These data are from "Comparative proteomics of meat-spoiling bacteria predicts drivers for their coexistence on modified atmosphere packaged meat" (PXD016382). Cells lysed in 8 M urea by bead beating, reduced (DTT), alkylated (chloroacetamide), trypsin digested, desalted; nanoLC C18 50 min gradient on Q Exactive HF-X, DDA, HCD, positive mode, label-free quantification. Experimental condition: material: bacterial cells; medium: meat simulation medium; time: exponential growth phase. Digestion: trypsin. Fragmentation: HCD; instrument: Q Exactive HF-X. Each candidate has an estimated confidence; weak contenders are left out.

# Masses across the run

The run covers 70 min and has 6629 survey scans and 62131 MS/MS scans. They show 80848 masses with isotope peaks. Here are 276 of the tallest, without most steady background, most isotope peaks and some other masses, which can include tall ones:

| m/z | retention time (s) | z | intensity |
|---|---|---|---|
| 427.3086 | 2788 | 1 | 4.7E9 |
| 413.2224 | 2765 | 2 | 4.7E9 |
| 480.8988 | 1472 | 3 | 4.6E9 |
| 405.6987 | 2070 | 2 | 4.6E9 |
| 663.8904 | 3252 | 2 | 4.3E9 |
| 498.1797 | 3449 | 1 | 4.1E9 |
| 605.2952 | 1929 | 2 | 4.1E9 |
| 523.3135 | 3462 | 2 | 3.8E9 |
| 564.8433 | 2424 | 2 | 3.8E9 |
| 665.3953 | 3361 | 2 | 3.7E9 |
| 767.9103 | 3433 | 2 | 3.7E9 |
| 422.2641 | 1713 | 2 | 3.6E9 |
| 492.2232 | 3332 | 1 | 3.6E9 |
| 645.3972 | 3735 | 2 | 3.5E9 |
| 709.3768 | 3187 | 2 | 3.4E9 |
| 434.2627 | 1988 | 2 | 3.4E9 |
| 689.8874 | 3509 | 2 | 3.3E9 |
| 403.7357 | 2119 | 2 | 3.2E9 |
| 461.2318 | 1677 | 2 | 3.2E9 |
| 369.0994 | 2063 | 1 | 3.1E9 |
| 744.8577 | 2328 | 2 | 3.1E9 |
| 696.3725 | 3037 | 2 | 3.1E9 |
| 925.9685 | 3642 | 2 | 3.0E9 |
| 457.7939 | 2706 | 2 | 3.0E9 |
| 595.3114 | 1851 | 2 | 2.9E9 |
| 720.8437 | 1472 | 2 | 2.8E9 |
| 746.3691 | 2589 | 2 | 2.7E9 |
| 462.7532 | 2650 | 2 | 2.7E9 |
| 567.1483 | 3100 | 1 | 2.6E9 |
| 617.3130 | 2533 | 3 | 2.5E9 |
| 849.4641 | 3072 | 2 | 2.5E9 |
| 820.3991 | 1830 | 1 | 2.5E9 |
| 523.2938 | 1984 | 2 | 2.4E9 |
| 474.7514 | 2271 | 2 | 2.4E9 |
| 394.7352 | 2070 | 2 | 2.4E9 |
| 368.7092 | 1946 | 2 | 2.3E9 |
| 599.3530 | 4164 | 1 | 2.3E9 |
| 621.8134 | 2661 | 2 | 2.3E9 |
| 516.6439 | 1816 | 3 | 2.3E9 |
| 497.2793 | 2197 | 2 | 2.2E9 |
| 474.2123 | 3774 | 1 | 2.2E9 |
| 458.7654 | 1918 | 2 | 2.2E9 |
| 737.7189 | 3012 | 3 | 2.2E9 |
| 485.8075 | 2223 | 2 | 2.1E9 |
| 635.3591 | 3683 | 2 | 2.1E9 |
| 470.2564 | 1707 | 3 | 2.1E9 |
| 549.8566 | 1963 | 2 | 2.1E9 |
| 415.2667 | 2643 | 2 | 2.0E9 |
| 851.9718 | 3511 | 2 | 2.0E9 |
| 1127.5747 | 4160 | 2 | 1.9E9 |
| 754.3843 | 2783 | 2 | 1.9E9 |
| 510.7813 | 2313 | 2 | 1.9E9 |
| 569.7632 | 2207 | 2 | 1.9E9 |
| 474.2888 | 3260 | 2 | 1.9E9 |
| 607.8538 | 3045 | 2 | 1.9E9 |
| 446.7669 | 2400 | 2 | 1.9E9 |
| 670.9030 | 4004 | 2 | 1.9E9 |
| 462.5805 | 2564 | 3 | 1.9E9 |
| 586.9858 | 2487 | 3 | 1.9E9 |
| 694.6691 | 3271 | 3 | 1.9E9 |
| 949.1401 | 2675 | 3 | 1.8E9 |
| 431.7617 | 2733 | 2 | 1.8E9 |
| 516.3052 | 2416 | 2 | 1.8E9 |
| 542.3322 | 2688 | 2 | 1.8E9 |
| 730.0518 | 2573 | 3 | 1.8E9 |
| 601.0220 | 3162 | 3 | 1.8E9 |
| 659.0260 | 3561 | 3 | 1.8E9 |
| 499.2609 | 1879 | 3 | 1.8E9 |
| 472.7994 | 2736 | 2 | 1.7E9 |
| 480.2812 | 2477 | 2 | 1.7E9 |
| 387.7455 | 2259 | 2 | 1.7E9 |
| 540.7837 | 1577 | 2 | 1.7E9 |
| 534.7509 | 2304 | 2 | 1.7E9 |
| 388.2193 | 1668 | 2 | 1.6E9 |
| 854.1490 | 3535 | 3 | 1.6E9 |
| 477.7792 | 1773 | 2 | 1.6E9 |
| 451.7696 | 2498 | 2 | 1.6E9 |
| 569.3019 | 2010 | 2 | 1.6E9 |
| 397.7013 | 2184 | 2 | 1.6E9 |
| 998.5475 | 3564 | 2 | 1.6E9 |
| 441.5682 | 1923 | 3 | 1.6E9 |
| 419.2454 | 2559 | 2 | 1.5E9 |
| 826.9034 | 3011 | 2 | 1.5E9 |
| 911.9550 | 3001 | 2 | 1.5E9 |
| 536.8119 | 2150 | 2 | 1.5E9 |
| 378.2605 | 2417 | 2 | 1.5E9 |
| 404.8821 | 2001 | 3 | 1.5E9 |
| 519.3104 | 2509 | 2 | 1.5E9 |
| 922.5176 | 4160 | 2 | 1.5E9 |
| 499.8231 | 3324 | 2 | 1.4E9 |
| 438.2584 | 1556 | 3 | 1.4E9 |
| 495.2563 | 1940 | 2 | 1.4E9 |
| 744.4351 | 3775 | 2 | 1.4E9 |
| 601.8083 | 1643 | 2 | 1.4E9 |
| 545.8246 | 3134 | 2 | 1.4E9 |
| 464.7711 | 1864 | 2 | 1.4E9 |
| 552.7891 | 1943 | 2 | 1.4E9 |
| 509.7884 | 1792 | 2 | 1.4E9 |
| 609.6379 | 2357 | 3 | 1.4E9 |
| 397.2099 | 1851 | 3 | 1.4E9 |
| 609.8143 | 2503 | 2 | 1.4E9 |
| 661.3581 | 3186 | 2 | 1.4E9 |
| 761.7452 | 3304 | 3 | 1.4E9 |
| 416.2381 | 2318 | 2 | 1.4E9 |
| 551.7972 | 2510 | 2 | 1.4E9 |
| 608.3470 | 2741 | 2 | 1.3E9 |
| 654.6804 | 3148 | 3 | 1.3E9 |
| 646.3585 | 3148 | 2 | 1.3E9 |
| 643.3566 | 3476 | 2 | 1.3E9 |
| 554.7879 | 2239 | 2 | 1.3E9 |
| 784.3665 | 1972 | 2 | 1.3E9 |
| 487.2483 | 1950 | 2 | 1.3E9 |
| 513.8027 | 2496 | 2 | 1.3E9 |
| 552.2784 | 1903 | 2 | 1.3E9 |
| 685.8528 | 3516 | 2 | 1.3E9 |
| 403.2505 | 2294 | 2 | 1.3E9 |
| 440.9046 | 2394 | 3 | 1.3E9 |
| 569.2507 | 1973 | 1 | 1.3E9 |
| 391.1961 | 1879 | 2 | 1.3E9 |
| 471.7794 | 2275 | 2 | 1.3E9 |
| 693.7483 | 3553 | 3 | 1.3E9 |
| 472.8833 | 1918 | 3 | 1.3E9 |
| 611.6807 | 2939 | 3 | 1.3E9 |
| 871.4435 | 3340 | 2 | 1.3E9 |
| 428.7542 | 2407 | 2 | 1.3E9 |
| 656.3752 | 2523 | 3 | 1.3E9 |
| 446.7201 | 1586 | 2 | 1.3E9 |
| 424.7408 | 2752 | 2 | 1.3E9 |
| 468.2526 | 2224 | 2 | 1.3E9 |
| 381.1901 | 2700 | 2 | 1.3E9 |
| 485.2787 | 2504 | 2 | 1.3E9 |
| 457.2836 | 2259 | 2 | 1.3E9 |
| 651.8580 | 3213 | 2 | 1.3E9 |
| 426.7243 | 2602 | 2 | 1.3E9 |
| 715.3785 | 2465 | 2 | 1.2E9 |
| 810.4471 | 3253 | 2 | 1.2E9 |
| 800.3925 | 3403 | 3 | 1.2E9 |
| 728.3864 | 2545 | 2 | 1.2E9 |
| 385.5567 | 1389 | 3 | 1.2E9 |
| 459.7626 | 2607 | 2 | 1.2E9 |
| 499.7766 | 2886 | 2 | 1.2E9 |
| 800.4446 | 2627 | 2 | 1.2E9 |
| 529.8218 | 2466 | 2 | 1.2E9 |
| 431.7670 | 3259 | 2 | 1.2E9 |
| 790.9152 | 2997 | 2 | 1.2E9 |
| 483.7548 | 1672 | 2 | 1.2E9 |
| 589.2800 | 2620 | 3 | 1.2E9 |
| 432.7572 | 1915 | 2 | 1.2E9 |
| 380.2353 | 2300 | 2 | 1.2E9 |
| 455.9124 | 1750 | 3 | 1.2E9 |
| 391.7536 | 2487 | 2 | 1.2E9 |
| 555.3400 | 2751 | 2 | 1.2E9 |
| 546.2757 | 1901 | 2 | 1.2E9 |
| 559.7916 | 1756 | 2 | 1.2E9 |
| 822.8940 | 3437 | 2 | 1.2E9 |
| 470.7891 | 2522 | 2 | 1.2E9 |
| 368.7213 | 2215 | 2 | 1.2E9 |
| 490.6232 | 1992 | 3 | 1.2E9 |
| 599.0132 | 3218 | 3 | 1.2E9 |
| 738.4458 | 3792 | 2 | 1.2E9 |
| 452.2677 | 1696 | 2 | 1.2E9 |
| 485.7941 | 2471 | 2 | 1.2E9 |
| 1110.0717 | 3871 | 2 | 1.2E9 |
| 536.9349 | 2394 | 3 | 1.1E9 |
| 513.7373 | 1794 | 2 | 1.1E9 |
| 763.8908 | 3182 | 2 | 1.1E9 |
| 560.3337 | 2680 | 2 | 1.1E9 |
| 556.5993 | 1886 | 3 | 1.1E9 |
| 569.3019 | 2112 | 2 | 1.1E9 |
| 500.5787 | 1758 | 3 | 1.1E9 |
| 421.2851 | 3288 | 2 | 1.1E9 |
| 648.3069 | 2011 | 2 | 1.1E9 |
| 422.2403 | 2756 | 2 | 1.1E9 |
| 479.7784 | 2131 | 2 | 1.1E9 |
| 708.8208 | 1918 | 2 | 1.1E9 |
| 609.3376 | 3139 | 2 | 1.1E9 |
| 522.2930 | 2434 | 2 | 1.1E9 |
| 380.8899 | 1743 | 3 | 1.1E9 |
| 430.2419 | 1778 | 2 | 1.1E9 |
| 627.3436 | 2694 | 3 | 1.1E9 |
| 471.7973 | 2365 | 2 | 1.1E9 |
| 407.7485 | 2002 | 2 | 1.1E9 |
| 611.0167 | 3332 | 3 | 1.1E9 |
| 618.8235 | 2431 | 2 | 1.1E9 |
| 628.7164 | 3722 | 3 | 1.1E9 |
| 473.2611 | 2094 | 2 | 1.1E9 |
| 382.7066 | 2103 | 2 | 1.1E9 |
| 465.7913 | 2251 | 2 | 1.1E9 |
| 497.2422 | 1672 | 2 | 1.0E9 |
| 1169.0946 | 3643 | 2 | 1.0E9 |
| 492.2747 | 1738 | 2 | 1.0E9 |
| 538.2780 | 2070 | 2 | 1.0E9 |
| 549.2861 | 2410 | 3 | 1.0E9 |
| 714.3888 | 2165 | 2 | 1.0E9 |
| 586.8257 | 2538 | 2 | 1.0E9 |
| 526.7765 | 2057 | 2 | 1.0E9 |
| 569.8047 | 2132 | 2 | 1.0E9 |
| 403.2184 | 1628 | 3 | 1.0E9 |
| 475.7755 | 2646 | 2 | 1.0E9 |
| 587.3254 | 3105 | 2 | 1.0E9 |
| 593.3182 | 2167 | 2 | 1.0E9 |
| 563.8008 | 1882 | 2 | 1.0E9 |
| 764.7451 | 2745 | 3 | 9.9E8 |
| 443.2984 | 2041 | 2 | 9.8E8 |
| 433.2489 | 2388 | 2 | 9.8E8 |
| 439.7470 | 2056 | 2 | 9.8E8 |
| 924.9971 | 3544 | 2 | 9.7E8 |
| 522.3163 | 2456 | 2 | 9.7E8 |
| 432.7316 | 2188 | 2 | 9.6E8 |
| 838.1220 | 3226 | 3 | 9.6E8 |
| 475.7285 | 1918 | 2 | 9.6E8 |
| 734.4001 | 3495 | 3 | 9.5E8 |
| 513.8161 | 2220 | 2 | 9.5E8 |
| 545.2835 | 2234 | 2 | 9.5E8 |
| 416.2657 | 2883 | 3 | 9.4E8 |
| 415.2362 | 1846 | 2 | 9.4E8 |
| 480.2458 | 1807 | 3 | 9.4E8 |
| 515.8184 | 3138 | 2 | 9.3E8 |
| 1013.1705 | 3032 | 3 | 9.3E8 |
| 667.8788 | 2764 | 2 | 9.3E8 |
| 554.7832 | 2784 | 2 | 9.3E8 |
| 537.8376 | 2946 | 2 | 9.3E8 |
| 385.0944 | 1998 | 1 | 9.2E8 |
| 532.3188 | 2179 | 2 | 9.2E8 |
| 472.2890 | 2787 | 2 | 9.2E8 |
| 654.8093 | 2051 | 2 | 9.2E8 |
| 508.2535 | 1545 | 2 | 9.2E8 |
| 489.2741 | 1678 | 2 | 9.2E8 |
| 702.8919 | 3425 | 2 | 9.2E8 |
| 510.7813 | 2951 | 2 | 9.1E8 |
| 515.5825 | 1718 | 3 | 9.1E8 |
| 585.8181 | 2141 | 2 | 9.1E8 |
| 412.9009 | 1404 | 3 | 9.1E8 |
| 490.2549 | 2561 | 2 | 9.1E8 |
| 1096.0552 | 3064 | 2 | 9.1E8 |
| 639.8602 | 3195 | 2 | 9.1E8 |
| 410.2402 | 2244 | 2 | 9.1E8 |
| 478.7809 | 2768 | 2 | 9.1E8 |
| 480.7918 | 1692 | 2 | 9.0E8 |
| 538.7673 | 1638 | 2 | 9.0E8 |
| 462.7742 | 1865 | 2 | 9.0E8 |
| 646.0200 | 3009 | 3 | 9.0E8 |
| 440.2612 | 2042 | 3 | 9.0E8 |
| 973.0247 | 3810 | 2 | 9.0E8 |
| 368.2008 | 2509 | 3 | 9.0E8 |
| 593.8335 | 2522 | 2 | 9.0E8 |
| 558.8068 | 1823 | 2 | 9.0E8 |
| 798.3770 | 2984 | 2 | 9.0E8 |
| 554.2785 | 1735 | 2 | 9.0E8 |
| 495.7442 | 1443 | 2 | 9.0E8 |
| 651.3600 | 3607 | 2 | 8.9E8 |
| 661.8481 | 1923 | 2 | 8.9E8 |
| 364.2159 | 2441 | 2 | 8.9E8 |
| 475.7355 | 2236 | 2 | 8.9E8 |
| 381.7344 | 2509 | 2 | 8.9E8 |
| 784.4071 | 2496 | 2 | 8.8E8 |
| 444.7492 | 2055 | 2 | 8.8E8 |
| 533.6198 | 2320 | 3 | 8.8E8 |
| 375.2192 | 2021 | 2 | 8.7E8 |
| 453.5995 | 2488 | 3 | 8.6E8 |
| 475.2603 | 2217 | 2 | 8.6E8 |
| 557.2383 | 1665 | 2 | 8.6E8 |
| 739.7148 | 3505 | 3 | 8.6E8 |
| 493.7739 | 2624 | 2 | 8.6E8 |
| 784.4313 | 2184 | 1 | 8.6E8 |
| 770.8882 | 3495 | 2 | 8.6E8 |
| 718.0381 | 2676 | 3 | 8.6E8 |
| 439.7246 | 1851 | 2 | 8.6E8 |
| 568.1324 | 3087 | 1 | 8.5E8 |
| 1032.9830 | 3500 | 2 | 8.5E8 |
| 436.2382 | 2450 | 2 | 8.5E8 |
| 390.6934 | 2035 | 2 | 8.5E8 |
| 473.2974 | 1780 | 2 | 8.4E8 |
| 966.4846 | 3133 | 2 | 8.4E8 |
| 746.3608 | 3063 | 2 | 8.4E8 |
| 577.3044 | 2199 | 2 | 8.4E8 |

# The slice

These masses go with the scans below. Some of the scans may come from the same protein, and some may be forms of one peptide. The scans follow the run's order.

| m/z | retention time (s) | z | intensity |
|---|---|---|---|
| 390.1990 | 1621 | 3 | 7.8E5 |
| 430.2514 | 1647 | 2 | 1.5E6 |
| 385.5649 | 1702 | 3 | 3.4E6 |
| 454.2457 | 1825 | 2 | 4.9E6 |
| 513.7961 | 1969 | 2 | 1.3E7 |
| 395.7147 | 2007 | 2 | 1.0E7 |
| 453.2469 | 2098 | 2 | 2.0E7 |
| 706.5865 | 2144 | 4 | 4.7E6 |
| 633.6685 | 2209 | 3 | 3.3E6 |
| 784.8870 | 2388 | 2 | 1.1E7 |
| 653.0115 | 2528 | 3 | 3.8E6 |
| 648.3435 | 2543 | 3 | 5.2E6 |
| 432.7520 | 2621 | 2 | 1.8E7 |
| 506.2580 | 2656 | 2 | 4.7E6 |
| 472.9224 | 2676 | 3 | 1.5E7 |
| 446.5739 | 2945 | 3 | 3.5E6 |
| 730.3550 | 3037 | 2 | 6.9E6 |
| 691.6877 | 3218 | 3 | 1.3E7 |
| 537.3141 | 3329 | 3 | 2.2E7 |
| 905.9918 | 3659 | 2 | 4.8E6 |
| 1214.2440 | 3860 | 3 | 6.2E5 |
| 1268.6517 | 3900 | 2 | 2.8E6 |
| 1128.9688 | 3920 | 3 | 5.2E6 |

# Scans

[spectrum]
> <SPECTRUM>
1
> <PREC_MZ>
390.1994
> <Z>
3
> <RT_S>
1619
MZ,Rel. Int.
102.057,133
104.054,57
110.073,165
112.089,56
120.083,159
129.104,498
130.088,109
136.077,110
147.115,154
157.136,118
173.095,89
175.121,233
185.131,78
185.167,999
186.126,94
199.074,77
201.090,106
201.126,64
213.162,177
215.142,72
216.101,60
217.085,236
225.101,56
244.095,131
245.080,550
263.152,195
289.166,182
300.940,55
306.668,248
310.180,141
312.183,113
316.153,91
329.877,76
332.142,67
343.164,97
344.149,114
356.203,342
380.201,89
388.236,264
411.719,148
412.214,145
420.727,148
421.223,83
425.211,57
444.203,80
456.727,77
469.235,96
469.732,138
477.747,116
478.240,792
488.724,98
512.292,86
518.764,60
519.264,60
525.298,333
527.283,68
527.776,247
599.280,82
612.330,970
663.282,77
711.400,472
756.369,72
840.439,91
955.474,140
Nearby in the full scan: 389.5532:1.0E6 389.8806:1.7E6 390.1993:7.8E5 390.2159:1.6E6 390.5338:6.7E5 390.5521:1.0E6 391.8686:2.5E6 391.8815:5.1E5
Best hit: GKNPM(+15.99)SLDYK - good, 90%
Peaks accounted for: 104.054 [Imm-M], 129.104 [y1-H2O], 130.088 [y1-NH3], 136.077 [Imm-Y], 147.115 [y1], 186.126 [b2], 310.180 [y2], 316.153 [b6(2+)], 380.201 [b4-NH3], 425.211 [y3]
Another precursor seems to contribute: IVNEVSHVNR/3 at m/z 389.55, with 175.121 [y1], 213.162 [b2], 289.166 [y2], 388.236 [y3], 525.298 [y4], 612.330 [y5], 711.400 [y6], 840.439 [y7]

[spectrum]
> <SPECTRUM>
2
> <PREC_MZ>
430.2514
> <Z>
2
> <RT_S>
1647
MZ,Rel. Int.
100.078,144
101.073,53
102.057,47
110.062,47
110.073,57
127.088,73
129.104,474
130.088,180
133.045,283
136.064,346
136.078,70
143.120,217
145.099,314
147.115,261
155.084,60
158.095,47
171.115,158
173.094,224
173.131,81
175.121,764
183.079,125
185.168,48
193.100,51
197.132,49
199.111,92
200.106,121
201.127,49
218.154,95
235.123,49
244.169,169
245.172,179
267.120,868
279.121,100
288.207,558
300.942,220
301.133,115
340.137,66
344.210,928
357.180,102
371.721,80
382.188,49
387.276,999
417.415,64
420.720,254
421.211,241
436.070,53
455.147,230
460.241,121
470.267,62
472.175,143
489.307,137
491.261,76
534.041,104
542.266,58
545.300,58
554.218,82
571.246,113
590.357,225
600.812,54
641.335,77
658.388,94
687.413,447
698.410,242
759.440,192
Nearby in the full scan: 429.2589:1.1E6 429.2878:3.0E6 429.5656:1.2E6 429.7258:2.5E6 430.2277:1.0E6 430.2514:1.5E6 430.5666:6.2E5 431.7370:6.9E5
Best hit: ATPTSAIAK - fair, 75%
Peaks accounted for: 129.104 [y1-H2O], 130.088 [y1-NH3], 145.099 [a2], 147.115 [y1], 155.084 [b2-H2O], 173.094 [b2], 201.127 [y2-NH3], 218.154 [y2], 344.210 [y7(2+)], 357.180 [int. PTSA], 470.267 [int. PTSAI], 489.307 [y5], 590.357 [y6], 687.413 [y7]

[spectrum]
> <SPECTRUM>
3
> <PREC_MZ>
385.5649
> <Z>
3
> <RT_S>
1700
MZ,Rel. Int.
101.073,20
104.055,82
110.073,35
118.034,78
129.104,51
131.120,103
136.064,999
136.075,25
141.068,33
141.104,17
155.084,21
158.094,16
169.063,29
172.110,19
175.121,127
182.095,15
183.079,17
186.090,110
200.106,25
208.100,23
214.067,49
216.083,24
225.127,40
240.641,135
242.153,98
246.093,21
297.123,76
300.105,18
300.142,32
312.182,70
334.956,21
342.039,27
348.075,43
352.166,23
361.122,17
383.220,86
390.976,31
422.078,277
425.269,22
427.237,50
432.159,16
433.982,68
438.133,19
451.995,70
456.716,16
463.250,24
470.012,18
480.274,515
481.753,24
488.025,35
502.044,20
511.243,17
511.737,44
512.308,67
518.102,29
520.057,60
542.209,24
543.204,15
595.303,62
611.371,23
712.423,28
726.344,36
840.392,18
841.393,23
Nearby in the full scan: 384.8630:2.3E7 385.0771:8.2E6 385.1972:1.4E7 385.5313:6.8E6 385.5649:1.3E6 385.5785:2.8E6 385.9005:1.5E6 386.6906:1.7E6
Best hit: KSGGLTVSHLR - good, 90%
Peaks accounted for: 110.073 [Imm-H], 158.094 [y1-NH3], 175.121 [y1], 425.269 [y3], 611.371 [y5], 712.423 [y6]

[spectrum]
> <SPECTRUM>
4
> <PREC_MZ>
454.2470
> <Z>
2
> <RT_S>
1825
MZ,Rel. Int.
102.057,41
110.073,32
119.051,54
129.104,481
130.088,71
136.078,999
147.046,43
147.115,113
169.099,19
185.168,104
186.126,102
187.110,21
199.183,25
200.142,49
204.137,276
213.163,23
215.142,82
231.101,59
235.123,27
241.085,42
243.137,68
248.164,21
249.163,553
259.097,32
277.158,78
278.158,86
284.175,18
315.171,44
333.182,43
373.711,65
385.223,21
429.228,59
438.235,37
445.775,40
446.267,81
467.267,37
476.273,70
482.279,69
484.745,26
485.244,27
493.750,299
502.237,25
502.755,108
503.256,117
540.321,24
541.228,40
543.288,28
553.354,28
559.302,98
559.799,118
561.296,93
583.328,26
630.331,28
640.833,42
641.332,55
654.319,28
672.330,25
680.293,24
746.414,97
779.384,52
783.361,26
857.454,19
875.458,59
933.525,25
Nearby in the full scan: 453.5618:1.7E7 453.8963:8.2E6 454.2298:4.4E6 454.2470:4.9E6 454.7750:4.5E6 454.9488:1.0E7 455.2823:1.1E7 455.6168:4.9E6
Best hit: KPAFADMK - tentative, 50%
Peaks accounted for: 130.088 [y1-NH3], 147.115 [y1], 278.158 [y2], 630.331 [b6], 779.384 [y7]

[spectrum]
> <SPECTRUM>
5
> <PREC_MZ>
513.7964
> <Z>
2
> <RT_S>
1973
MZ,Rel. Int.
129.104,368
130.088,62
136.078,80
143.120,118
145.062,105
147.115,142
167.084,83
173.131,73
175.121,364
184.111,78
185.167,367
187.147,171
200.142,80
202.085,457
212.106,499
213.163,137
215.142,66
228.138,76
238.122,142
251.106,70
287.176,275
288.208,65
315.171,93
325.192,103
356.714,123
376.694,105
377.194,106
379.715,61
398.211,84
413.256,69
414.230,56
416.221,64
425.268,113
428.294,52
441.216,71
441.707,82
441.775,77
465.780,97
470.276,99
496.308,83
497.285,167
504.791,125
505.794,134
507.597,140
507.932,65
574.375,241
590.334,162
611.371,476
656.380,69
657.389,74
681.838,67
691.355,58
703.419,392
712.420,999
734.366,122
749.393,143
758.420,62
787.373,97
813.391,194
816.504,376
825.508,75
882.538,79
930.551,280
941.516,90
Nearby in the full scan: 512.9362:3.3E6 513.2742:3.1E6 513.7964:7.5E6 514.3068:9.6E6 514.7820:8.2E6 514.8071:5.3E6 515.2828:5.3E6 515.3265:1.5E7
Relative to scan 3, the neutral mass is about 128.09 Da lighter. Recurring here: that scan's y1, y3, y5 and y6.
Best hit: SGGLTVSHLR - firm, 99%
Peaks accounted for: 145.062 [b2], 175.121 [y1], 202.085 [b3], 228.138 [int. GGL], 287.176 [a4], 288.208 [y2], 315.171 [b4], 356.714 [y6(2+)], 398.211 [b5-H2O], 413.256 [y7(2+)], 416.221 [b5], 425.268 [y3], 470.276 [y9(2+)], 504.791 [prec-H2O(2+)], 611.371 [y5], 712.420 [y6], 825.508 [y7]

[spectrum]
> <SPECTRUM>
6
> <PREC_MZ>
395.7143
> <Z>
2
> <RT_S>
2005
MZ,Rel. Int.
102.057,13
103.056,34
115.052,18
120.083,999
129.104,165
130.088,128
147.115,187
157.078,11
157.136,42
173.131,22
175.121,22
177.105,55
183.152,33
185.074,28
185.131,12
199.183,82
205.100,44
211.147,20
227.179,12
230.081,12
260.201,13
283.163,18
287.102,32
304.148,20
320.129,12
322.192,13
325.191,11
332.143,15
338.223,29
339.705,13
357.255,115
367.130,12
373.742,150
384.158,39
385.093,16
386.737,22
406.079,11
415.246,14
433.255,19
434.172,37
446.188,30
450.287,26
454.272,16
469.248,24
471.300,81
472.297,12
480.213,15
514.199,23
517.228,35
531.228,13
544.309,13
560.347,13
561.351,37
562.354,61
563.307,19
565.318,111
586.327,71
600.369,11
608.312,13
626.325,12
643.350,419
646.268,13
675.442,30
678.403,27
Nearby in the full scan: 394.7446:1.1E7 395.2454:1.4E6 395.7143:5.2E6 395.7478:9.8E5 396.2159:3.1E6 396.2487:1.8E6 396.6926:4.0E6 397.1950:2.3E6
Best hit: FGDNPIK - firm, 99%
Peaks accounted for: 120.083 [Imm-F], 129.104 [y1-H2O], 130.088 [y1-NH3], 147.115 [y1], 177.105 [a2], 183.152 [int. PI-CO], 205.100 [b2], 211.147 [int. PI], 230.081 [int. DN], 260.201 [y2], 287.102 [int. GDN], 320.129 [b3], 325.191 [int. NPI], 357.255 [y3], 384.158 [int. GDNP], 434.172 [b4], 454.272 [y4-NH3], 471.300 [y4], 514.199 [b5-NH3], 531.228 [b5], 586.327 [y5], 626.325 [y6-NH3], 643.350 [y6]

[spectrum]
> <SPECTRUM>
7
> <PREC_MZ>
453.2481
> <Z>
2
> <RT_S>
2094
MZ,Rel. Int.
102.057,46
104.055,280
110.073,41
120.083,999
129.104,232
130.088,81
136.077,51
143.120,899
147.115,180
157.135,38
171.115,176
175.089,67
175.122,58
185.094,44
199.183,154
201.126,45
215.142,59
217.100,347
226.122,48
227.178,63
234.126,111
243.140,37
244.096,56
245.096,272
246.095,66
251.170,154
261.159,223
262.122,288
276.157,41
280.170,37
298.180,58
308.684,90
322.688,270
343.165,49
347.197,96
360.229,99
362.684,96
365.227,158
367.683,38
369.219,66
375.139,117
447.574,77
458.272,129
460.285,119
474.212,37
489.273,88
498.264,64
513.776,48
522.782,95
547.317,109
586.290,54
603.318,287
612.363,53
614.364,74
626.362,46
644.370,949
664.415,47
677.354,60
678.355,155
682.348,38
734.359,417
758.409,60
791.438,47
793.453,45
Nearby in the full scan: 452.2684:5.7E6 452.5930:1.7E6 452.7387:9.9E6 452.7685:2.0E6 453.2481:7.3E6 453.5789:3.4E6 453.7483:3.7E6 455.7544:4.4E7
Best hit: FNPSLAEK - firm, 99%
Peaks accounted for: 102.057 [Imm-E], 120.083 [Imm-F], 129.104 [y1-H2O], 130.088 [y1-NH3], 147.115 [y1], 234.126 [a2], 245.096 [b2-NH3], 262.122 [b2], 276.157 [y2], 280.170 [int. PSL-H2O], 298.180 [int. PSL], 322.688 [y6(2+)], 347.197 [y3], 369.219 [int. PSLA], 460.285 [y4], 498.264 [int. PSLAE], 547.317 [y5], 626.362 [y6-H2O], 644.370 [y6], 758.409 [y7]

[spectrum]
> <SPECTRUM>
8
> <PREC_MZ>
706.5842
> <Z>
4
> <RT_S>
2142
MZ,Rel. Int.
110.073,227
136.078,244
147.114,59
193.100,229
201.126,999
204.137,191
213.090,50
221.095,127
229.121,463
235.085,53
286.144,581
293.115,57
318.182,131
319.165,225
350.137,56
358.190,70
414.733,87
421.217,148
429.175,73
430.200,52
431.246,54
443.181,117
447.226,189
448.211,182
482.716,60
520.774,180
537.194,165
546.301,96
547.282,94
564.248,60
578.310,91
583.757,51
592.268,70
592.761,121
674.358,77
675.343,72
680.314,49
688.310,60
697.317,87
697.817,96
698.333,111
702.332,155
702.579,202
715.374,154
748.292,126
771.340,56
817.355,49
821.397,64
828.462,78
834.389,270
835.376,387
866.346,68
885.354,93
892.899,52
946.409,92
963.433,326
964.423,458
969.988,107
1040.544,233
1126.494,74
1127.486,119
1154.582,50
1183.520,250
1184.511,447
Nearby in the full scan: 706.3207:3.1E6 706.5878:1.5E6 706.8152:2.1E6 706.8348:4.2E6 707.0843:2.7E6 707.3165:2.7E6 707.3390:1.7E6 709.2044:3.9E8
Best hit: HN(-17.03)GMNPNHPTVSGTNQNPDIHFQQR - speculative, 25%; HNGMN(-17.03)PNHPTVSGTNQNPDIHFQQR - speculative, 10%
Localization is not certain.
Peaks accounted for, assuming the first: 110.073 [Imm-H], 235.085 [b2], 358.190 [y5(2+)], 414.733 [y6(2+)], 431.246 [y3], 443.181 [b8(2+)], 520.774 [y8(2+)], 537.194 [b5], 578.310 [y4], 702.332 [prec-NH3(4+)], 702.579 [prec-NH3(4+) iso1], 715.374 [y5], 748.292 [b7], 771.340 [b15(2+)], 821.397 [y14(2+)], 828.462 [y6], 835.376 [b16(2+)], 885.354 [b8], 969.988 [y17(2+)], 1040.544 [y8], 1154.582 [y9]

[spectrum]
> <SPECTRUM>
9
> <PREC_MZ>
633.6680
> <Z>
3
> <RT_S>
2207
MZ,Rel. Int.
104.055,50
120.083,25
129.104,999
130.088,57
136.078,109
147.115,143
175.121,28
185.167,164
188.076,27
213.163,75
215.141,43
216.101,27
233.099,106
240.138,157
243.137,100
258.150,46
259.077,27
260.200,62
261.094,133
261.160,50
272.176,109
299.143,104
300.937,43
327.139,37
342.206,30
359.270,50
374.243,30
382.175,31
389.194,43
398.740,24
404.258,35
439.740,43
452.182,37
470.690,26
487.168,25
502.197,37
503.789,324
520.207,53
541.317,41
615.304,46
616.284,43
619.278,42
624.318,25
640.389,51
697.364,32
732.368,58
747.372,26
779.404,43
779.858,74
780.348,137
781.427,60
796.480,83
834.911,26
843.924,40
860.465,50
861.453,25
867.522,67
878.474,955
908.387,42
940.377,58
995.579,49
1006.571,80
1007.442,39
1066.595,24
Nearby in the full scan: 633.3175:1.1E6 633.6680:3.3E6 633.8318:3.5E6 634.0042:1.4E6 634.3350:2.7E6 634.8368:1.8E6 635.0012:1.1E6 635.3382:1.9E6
Best hit: IVEM(+15.99)QSEAGAAGVVHGSLK - firm, 99%
Peaks accounted for: 104.055 [Imm-M], 129.104 [y1-H2O], 130.088 [y1-NH3], 147.115 [y1], 185.167 [a2], 213.163 [b2], 260.200 [y2], 342.206 [b3], 398.740 [y8(2+)], 404.258 [y4], 541.317 [y5], 640.389 [y6], 697.364 [y15-NH3(2+)], 779.404 [y16(2+)], 796.480 [y8], 834.911 [y17-H2O(2+)], 843.924 [y17(2+)], 867.522 [y9], 995.579 [y11]
Another precursor seems to contribute: MEKPGSYDVLK/2 at m/z 633.83, with 261.094 [b2], 359.270 [y3], 389.194 [b3], 878.474 [y8], 1006.571 [y9]

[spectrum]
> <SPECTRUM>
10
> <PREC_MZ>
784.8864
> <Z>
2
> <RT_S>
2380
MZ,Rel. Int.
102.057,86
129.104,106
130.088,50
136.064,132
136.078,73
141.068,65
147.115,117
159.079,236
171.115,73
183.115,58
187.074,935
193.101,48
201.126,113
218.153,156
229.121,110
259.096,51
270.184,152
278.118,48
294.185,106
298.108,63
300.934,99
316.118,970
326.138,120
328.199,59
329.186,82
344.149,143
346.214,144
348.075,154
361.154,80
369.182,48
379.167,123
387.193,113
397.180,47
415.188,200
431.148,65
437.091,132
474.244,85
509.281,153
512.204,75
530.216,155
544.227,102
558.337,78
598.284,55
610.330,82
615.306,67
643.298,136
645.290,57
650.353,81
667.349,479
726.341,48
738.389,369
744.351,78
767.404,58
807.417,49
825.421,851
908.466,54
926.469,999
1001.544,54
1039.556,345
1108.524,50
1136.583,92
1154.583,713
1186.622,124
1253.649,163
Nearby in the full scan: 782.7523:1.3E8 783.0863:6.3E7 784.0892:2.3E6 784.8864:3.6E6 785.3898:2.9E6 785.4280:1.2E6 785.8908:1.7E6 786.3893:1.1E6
Best hit: GEEVDLTSAGTYQAK - firm, 99%
Peaks accounted for: 102.057 [Imm-E], 129.104 [y1-H2O], 130.088 [y1-NH3], 136.078 [Imm-Y], 147.115 [y1], 159.079 [a2], 187.074 [b2], 201.126 [y2-NH3], 218.153 [y2], 229.121 [int. EV], 259.096 [int. EE], 298.108 [b3-H2O], 316.118 [b3], 326.138 [int. EVD-H2O], 329.186 [y3-NH3], 344.149 [int. EVD], 346.214 [y3], 387.193 [a4], 397.180 [b4-H2O], 415.188 [b4], 509.281 [y4], 512.204 [b5-H2O], 530.216 [b5], 610.330 [y5], 615.306 [a6], 643.298 [b6], 667.349 [y6], 726.341 [b7-H2O], 738.389 [y7], 744.351 [b7], 807.417 [y8-H2O], 825.421 [y8], 908.466 [y9-H2O], 926.469 [y9], 1039.556 [y10], 1136.583 [y11-H2O], 1154.583 [y11], 1253.649 [y12]

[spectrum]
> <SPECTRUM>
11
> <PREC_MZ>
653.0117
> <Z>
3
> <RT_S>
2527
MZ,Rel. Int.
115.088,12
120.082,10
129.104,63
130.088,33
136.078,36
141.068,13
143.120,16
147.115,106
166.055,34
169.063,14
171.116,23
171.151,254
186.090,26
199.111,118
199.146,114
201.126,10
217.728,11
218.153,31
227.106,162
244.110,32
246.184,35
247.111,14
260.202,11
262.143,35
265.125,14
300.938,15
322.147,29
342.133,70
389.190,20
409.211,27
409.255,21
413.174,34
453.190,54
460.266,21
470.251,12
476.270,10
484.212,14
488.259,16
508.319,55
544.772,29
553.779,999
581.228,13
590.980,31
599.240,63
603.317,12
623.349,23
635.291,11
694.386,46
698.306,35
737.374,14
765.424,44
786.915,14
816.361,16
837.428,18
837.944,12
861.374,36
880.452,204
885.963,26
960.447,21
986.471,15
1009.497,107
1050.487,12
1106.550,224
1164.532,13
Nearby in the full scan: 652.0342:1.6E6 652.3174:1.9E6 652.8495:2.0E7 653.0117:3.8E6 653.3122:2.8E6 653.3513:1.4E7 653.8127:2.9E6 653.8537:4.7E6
Best hit: ANPTVADHLFDKTVNDAK with an M+1 precursor - good, 85%
Peaks accounted for: 120.082 [Imm-F], 129.104 [y1-H2O], 130.088 [y1-NH3], 147.115 [y1], 169.063 [b2-NH3], 186.090 [b2], 201.126 [y2-NH3], 218.153 [y2], 590.980 [y16(3+)], 737.374 [y13(2+)], 786.915 [y14(2+)], 837.428 [y15(2+)], 885.963 [y16(2+)], 1164.532 [b11-NH3]

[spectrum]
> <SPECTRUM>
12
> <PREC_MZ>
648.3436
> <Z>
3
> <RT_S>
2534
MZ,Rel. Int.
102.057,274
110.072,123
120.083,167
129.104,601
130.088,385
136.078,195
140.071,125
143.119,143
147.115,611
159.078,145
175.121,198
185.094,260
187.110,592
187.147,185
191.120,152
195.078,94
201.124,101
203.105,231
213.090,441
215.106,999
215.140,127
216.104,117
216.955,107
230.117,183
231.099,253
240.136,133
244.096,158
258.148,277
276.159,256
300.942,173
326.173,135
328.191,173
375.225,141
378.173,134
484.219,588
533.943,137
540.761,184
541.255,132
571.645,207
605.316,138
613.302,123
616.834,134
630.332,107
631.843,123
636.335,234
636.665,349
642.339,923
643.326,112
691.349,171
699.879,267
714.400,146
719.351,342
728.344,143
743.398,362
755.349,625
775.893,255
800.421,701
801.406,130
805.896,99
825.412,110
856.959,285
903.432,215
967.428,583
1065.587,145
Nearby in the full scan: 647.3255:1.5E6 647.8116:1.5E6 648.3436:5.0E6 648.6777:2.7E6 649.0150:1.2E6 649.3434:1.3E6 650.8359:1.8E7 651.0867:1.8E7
Best hit: ETINSHYDRLPEIVEK - firm, 99%
Peaks accounted for: 102.057 [a1], 110.072 [Imm-H], 129.104 [y1-H2O], 130.088 [y1-NH3], 136.078 [Imm-Y], 147.115 [y1], 187.147 [int. TI-CO], 203.105 [a2], 213.090 [b2-H2O], 215.140 [int. TI], 231.099 [b2], 258.148 [y2-H2O], 276.159 [y2], 326.173 [b3-H2O], 375.225 [y3], 571.645 [y14(3+)], 642.339 [prec-H2O(3+)], 691.349 [y11-NH3(2+)], 699.879 [y11(2+)], 714.400 [y6], 719.351 [b12-H2O(2+)], 728.344 [b12(2+)], 743.398 [y12(2+)], 775.893 [b13-H2O(2+)], 800.421 [y13(2+)], 825.412 [b14-H2O(2+)], 856.959 [y14(2+)]

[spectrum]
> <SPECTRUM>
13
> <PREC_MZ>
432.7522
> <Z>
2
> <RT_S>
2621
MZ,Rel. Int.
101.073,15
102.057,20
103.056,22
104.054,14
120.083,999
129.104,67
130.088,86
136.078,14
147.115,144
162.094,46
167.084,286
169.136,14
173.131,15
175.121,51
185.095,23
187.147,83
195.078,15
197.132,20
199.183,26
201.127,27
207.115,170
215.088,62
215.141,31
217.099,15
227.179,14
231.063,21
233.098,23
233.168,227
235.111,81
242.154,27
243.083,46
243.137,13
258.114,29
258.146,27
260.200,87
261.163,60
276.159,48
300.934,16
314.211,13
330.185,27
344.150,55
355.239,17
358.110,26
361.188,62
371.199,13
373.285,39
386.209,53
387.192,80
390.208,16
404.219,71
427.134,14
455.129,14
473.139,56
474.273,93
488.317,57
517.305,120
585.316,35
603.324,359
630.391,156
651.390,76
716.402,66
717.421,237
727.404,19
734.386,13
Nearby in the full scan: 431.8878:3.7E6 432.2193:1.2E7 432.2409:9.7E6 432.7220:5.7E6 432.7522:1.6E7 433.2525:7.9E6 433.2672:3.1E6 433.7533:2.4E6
Best hit: FSLIQEK - firm, 99%
Peaks accounted for: 101.073 [Imm-Q], 102.057 [Imm-E], 120.083 [Imm-F], 129.104 [y1-H2O], 130.088 [y1-NH3], 147.115 [y1], 173.131 [int. SL-CO], 199.183 [int. LI-CO], 201.127 [int. SL], 207.115 [a2], 217.099 [b2-H2O], 227.179 [int. LI], 235.111 [b2], 242.154 [int. IQ], 258.114 [int. QE], 258.146 [y2-H2O], 276.159 [y2], 314.211 [int. SLI], 330.185 [b3-H2O], 355.239 [int. LIQ], 371.199 [int. IQE], 386.209 [y3-H2O], 387.192 [y3-NH3], 404.219 [y3], 517.305 [y4], 630.391 [y5], 717.421 [y6]

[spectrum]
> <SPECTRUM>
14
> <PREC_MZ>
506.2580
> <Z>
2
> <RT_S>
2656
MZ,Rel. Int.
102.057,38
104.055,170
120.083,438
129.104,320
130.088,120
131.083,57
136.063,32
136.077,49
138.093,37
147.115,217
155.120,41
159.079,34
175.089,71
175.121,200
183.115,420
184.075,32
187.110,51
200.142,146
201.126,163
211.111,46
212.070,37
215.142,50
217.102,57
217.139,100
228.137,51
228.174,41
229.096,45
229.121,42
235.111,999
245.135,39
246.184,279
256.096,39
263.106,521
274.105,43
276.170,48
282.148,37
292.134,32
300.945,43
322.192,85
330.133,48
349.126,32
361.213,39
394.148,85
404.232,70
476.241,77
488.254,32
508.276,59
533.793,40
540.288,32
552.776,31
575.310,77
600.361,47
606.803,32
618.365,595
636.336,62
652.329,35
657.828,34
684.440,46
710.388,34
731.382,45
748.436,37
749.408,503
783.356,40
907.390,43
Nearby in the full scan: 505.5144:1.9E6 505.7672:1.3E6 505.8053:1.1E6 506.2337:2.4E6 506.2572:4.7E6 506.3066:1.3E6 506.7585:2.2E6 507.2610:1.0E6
Best hit: DFMLTQTR - good, 95%
Peaks accounted for: 104.055 [Imm-M], 120.083 [Imm-F], 175.121 [y1], 215.142 [int. LT], 217.139 [int. ML-CO], 235.111 [a2], 245.135 [int. ML], 263.106 [b2], 276.170 [y2], 394.148 [b3], 404.232 [y3], 488.254 [y4-NH3], 600.361 [y5-H2O], 618.365 [y5], 749.408 [y6]

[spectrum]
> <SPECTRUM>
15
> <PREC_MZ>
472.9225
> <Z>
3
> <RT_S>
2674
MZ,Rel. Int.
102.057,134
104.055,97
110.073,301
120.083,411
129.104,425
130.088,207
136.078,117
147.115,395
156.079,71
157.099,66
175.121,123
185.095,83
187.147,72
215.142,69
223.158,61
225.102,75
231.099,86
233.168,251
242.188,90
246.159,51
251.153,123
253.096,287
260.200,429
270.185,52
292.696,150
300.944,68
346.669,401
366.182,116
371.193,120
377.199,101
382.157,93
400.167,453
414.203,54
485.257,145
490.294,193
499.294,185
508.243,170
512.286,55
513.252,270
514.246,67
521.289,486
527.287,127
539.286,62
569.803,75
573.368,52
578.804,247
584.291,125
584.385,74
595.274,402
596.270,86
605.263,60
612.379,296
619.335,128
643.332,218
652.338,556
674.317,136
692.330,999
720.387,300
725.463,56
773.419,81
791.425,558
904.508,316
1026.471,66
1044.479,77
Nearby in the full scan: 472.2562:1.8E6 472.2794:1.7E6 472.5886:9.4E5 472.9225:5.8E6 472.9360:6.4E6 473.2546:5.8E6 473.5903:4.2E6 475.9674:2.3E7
Best hit: IFDHLATETELK - firm, 99%
Peaks accounted for: 102.057 [Imm-E], 110.073 [Imm-H], 120.083 [Imm-F], 129.104 [y1-H2O], 130.088 [y1-NH3], 147.115 [y1], 223.158 [int. HL-CO], 225.102 [int. DH-CO], 231.099 [int. TE], 233.168 [a2], 242.188 [y2-H2O], 251.153 [int. HL], 253.096 [int. DH], 260.200 [y2], 366.182 [int. DHL], 400.167 [int. FDH], 485.257 [a4], 490.294 [y4], 512.286 [y9-H2O(2+)], 513.252 [b4], 521.289 [y9(2+)], 569.803 [y10-H2O(2+)], 578.804 [y10(2+)], 619.335 [y5], 643.332 [y11-H2O(2+)], 652.338 [y11(2+)], 720.387 [y6], 773.419 [y7-H2O], 791.425 [y7], 904.508 [y8]

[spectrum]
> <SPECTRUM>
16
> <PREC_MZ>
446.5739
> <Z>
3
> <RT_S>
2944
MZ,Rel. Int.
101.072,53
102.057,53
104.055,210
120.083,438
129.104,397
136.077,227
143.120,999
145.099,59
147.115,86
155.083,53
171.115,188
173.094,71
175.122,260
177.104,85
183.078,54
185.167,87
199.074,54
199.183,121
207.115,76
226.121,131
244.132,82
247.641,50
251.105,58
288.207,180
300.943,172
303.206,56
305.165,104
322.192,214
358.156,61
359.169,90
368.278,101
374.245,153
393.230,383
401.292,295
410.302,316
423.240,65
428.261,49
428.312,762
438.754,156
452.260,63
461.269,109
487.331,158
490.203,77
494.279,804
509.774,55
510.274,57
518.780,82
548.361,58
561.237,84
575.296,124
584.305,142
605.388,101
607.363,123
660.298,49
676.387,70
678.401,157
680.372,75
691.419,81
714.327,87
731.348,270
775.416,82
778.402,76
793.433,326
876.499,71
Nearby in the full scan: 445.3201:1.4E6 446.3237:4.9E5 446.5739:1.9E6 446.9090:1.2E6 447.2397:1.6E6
Best hit: GLMDKDALTAFR - firm, 99%
Peaks accounted for: 104.055 [Imm-M], 120.083 [Imm-F], 143.120 [a2], 145.099 [int. TA-CO], 155.083 [int. TA-H2O], 171.115 [b2], 173.094 [int. TA], 175.122 [y1], 244.132 [int. DK], 247.641 [y4(2+)], 305.165 [y2-NH3], 322.192 [y2], 393.230 [y3], 452.260 [y8-H2O(2+)], 461.269 [y8(2+)], 490.203 [int. MDKD], 494.279 [y4], 509.774 [y9-H2O(2+)], 510.274 [y9-NH3(2+)], 518.780 [y9(2+)], 575.296 [y10-H2O(2+)], 584.305 [y10(2+)], 607.363 [y5], 678.401 [y6], 714.327 [b7-NH3], 731.348 [b7], 775.416 [y7-H2O], 793.433 [y7]

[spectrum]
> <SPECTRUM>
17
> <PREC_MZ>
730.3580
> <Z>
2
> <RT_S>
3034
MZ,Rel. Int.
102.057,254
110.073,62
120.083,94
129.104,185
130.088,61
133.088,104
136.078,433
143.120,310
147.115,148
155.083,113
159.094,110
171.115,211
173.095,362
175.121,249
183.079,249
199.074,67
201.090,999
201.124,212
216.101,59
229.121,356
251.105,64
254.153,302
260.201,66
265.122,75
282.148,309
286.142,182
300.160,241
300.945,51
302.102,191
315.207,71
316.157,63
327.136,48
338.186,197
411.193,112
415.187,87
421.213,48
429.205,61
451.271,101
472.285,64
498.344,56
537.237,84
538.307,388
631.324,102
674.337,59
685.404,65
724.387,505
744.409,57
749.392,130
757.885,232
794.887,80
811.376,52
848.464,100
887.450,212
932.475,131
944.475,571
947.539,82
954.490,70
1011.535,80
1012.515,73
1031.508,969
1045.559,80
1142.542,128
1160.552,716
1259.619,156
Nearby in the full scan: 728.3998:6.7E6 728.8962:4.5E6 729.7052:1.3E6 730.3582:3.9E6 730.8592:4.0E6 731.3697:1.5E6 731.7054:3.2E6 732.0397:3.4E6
Best hit: EAVESGYWSLYR - firm, 99%
Peaks accounted for: 102.057 [a1], 136.078 [Imm-Y], 143.120 [int. AV-CO], 159.094 [Imm-W], 171.115 [int. AV], 173.095 [a2], 175.121 [y1], 183.079 [b2-H2O], 201.090 [b2], 229.121 [int. VE], 282.148 [b3-H2O], 300.160 [b3], 316.157 [int. VES], 338.186 [y2], 411.193 [b4-H2O], 429.205 [b4], 451.271 [y3], 538.307 [y4], 724.387 [y5], 887.450 [y6], 944.475 [y7], 1031.508 [y8], 1142.542 [y9-H2O], 1160.552 [y9], 1259.619 [y10]
Another precursor seems to contribute: DGEILGMIGQNGAGK/2 at m/z 730.37, with 147.115 [y1], 302.102 [b3], 415.187 [b4], 631.324 [y7], 744.409 [y8], 932.475 [y10], 1045.559 [y11]

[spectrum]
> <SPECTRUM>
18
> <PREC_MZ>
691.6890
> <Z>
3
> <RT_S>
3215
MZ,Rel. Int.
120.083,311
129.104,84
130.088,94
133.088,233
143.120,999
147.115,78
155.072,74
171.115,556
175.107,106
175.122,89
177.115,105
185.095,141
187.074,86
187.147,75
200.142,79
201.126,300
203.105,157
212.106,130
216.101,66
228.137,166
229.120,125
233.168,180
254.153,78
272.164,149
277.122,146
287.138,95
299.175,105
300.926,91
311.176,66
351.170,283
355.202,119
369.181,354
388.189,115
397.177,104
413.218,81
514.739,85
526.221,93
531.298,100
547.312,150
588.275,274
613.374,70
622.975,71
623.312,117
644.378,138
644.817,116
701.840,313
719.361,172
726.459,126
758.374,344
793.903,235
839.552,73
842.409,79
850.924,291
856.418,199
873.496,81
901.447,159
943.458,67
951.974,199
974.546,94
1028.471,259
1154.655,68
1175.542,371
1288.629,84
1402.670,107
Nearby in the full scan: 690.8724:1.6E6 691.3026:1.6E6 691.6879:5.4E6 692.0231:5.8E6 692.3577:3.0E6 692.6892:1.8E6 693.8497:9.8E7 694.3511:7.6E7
Best hit: AVTTNALNIFGDHGDVMAAR - firm, 99%
Peaks accounted for: 120.083 [Imm-F], 143.120 [a2], 171.115 [b2], 175.122 [y1], 185.095 [int. TT-H2O], 200.142 [int. LN-CO], 201.126 [int. VT], 203.105 [int. TT], 216.101 [int. TN], 228.137 [int. LN], 254.153 [b3-H2O], 272.164 [b3], 287.138 [int. TNA], 299.175 [int. NAL], 355.202 [b4-H2O], 388.189 [int. TTNA], 413.218 [int. NALN], 514.739 [y10(2+)], 547.312 [y5], 588.275 [y11(2+)], 644.817 [y12(2+)], 701.840 [y13(2+)], 719.361 [y7], 793.903 [y15(2+)], 842.409 [y16-NH3(2+)], 850.924 [y16(2+)], 856.418 [y8], 901.447 [y17(2+)], 943.458 [y18-NH3(2+)], 951.974 [y18(2+)], 1028.471 [y10], 1175.542 [y11], 1288.629 [y12], 1402.670 [y13]

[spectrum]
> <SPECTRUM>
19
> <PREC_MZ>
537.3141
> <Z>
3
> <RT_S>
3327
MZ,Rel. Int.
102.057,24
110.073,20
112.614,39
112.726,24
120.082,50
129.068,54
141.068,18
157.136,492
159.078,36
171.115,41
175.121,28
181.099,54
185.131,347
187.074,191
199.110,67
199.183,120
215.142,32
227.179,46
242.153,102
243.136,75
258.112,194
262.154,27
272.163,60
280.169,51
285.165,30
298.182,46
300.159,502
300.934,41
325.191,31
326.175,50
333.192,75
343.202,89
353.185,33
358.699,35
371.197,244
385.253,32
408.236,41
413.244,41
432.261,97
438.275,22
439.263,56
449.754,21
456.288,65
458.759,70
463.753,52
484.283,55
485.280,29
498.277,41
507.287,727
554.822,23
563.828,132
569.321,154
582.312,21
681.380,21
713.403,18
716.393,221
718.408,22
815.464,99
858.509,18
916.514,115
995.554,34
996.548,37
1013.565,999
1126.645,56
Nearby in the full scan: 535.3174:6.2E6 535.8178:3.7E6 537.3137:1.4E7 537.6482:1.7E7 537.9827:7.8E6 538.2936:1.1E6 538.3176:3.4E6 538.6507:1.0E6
Best hit: IAGELLPTVFHVASR - firm, 99%
Peaks accounted for: 102.057 [Imm-E], 110.073 [Imm-H], 120.082 [Imm-F], 129.068 [int. AG], 141.068 [int. AS-H2O], 157.136 [a2], 159.078 [int. AS], 171.115 [int. VA], 175.121 [y1], 181.099 [int. PT-H2O], 185.131 [b2], 187.074 [int. GE], 199.110 [int. PT], 199.183 [int. LL-CO], 215.142 [int. EL-CO], 227.179 [int. LL], 242.153 [b3], 243.136 [int. EL], 258.112 [int. AGE], 262.154 [y2], 280.169 [int. PTV-H2O], 285.165 [y5(2+)], 298.182 [int. PTV], 300.159 [int. GEL], 333.192 [y3], 343.202 [a4], 353.185 [b4-H2O], 358.699 [y6(2+)], 371.197 [b4], 408.236 [y7(2+)], 413.244 [int. GELL], 432.261 [y4], 449.754 [y8-H2O(2+)], 456.288 [a5], 458.759 [y8(2+)], 484.283 [b5], 498.277 [y9-H2O(2+)], 507.287 [y9(2+)], 554.822 [y10-H2O(2+)], 563.828 [y10(2+)], 569.321 [y5], 582.312 [int. PTVFH], 681.380 [int. PTVFHV], 713.403 [y13(2+)], 716.393 [y6], 718.408 [b14(2+)], 815.464 [y7], 916.514 [y8], 995.554 [y9-H2O], 1013.565 [y9], 1126.645 [y10]

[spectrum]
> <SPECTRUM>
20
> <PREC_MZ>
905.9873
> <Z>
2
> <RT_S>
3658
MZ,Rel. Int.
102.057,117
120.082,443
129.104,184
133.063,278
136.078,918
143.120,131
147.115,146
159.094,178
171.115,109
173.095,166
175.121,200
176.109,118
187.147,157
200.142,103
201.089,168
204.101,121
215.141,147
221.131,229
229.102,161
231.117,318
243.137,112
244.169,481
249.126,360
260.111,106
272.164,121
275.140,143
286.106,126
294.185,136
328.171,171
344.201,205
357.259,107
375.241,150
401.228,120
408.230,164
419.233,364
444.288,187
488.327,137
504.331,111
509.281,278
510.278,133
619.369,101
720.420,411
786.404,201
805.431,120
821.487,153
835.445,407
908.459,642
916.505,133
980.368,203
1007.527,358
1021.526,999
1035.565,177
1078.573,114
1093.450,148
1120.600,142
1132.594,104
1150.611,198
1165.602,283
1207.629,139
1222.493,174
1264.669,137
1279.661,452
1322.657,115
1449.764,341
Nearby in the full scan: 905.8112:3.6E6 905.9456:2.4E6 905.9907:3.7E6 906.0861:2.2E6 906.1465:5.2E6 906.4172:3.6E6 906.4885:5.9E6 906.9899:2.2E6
Best hit: FTIGIEDDVTYLSLPK - firm, 99%
Peaks accounted for: 102.057 [Imm-E], 120.082 [Imm-F], 129.104 [y1-H2O], 136.078 [Imm-Y], 143.120 [int. IG-CO], 147.115 [y1], 171.115 [int. IG], 187.147 [int. TI-CO], 215.141 [int. TI], 221.131 [a2], 231.117 [b2-H2O], 243.137 [int. IE], 244.169 [y2], 249.126 [b2], 272.164 [int. TIG], 344.201 [b3-H2O], 357.259 [y3], 401.228 [b4-H2O], 419.233 [b4], 444.288 [y4], 821.487 [y7], 1132.594 [y10-H2O], 1150.611 [y10], 1279.661 [y11], 1449.764 [y13]

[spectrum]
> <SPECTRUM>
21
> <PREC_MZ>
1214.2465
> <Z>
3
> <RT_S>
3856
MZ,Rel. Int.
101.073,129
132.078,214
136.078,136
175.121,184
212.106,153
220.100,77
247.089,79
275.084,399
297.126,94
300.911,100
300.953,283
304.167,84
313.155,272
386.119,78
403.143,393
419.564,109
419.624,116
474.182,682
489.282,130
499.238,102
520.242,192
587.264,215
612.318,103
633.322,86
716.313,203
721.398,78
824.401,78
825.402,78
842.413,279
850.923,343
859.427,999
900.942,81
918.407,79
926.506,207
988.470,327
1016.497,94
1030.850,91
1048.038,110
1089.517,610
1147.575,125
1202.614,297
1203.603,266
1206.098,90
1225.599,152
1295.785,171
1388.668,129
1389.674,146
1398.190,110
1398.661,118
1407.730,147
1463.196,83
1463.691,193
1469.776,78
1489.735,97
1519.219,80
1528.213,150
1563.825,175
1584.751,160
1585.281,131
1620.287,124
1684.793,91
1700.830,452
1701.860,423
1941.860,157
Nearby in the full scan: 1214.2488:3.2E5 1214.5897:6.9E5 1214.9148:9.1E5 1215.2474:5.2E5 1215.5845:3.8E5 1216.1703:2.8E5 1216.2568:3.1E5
Best hit: NC(+57.02)QAIEMAAEMVHQVEVPNTWLTEPEISEER - firm, 99%
Peaks accounted for: 101.073 [Imm-Q], 175.121 [y1], 212.106 [int. PN], 247.089 [a2], 275.084 [b2], 304.167 [y2], 313.155 [int. PNT], 386.119 [b3-NH3], 403.143 [b3], 474.182 [b4], 499.238 [int. PNTW], 520.242 [y4], 587.264 [b5], 612.318 [int. PNTWL], 633.322 [y5], 716.313 [b6], 842.413 [y14-NH3(2+)], 850.923 [y14(2+)], 859.427 [y7], 988.470 [y8], 1089.517 [y9], 1202.614 [y10], 1463.196 [y25(2+)], 1463.691 [y25(2+) iso1], 1489.735 [y12], 1519.219 [y26-NH3(2+)], 1700.830 [y14]

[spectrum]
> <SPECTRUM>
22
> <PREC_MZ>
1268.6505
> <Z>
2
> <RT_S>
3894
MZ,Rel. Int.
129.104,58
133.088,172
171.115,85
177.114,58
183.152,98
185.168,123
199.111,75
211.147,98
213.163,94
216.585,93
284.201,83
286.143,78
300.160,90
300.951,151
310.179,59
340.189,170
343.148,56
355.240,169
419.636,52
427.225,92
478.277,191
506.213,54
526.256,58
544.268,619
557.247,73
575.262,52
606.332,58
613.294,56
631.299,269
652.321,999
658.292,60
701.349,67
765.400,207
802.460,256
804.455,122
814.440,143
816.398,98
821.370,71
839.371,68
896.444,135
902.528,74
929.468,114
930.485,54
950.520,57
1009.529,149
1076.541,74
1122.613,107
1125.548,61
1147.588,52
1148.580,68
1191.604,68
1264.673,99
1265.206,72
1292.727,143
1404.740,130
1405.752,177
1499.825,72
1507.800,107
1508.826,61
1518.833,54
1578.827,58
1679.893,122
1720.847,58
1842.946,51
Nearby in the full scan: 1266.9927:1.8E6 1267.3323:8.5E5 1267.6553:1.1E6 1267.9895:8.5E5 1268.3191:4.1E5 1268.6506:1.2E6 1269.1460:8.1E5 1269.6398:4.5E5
Best hit: TGTMTTTYTASQGLLLMIPNMYK - firm, 99%
Peaks accounted for: 129.104 [y1-H2O], 284.201 [int. GLL], 310.179 [y2], 343.148 [int. PNM], 506.213 [int. PNMY], 575.262 [b6-H2O], 652.321 [y5], 765.400 [y6], 839.371 [b8-H2O], 896.444 [y7], 1009.529 [y8], 1122.613 [y9], 1292.727 [y11], 1507.800 [y13], 1578.827 [y14], 1679.893 [y15], 1842.946 [y16]

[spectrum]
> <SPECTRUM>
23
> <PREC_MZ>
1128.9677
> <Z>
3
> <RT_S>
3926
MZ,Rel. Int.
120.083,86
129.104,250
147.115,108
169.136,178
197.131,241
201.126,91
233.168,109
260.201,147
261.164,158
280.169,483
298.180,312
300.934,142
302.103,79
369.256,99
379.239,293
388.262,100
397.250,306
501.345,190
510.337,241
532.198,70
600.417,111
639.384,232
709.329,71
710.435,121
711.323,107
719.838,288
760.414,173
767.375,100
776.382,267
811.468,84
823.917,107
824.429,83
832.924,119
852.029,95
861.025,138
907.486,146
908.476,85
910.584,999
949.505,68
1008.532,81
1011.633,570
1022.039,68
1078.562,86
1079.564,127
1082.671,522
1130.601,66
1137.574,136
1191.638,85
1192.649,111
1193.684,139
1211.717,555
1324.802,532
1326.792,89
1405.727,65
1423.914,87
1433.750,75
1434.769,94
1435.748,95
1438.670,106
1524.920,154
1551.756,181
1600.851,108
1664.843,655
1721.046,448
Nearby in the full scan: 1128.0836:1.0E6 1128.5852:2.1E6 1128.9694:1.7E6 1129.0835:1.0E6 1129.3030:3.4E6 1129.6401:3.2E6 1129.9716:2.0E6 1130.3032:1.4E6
Best hit: no peptide assigned

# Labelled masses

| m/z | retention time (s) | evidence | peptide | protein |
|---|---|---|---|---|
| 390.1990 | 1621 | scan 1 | GKNPM(+15.99)SLDYK | nifJ |
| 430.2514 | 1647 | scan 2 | ATPTSAIAK (uncertain) | nifJ, if the peptide is right |
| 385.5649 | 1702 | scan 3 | KSGGLTVSHLR | nifJ |
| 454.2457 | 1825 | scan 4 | KPAFADMK (uncertain) | nifJ, if the peptide is right |
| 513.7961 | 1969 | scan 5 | SGGLTVSHLR | nifJ |
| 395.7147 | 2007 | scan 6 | FGDNPIK | nifJ |
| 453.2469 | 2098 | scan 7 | FNPSLAEK | nifJ |
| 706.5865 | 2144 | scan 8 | HN(-17.03)GMNPNHPTVSGTNQNPDIHFQQR (only a guess) | nifJ, if the peptide is right |
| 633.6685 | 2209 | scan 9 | IVEM(+15.99)QSEAGAAGVVHGSLK | nifJ |
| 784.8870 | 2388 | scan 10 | GEEVDLTSAGTYQAK | nifJ |
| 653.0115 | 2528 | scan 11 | ANPTVADHLFDKTVNDAK with an M+1 precursor | nifJ |
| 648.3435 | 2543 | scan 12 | ETINSHYDRLPEIVEK | nifJ |
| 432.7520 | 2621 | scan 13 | FSLIQEK | nifJ |
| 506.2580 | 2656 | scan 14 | DFMLTQTR | nifJ |
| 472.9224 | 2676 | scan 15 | IFDHLATETELK | nifJ |
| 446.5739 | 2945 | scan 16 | GLMDKDALTAFR | nifJ |
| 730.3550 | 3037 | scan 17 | EAVESGYWSLYR | nifJ |
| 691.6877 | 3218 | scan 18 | AVTTNALNIFGDHGDVMAAR | nifJ |
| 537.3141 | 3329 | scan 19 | IAGELLPTVFHVASR | nifJ |
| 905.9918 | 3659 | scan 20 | FTIGIEDDVTYLSLPK | nifJ |
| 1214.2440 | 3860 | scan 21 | NC(+57.02)QAIEMAAEMVHQVEVPNTWLTEPEISEER | nifJ |
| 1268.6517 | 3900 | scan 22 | TGTMTTTYTASQGLLLMIPNMYK | nifJ |
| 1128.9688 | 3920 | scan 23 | unlabelled | - |

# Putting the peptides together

- Scans 1, 3, 5, 6, 7, 9, 10, 11, 12, 13, 14, 15, 16, 17, 18, 19, 20, 21 and 22: 19 peptides of Pyruvate:ferredoxin (Flavodoxin) oxidoreductase (nifJ, A0AAW9JV02). These scans cover residues 57-133, 192-203, 229-244, 376-387, 390-420, 458-475, 600-630, 934-940, 1093-1122, 1131-1138 and 1145-1162 of its 1185 residues. Scans 2, 4 and 8 may belong here too.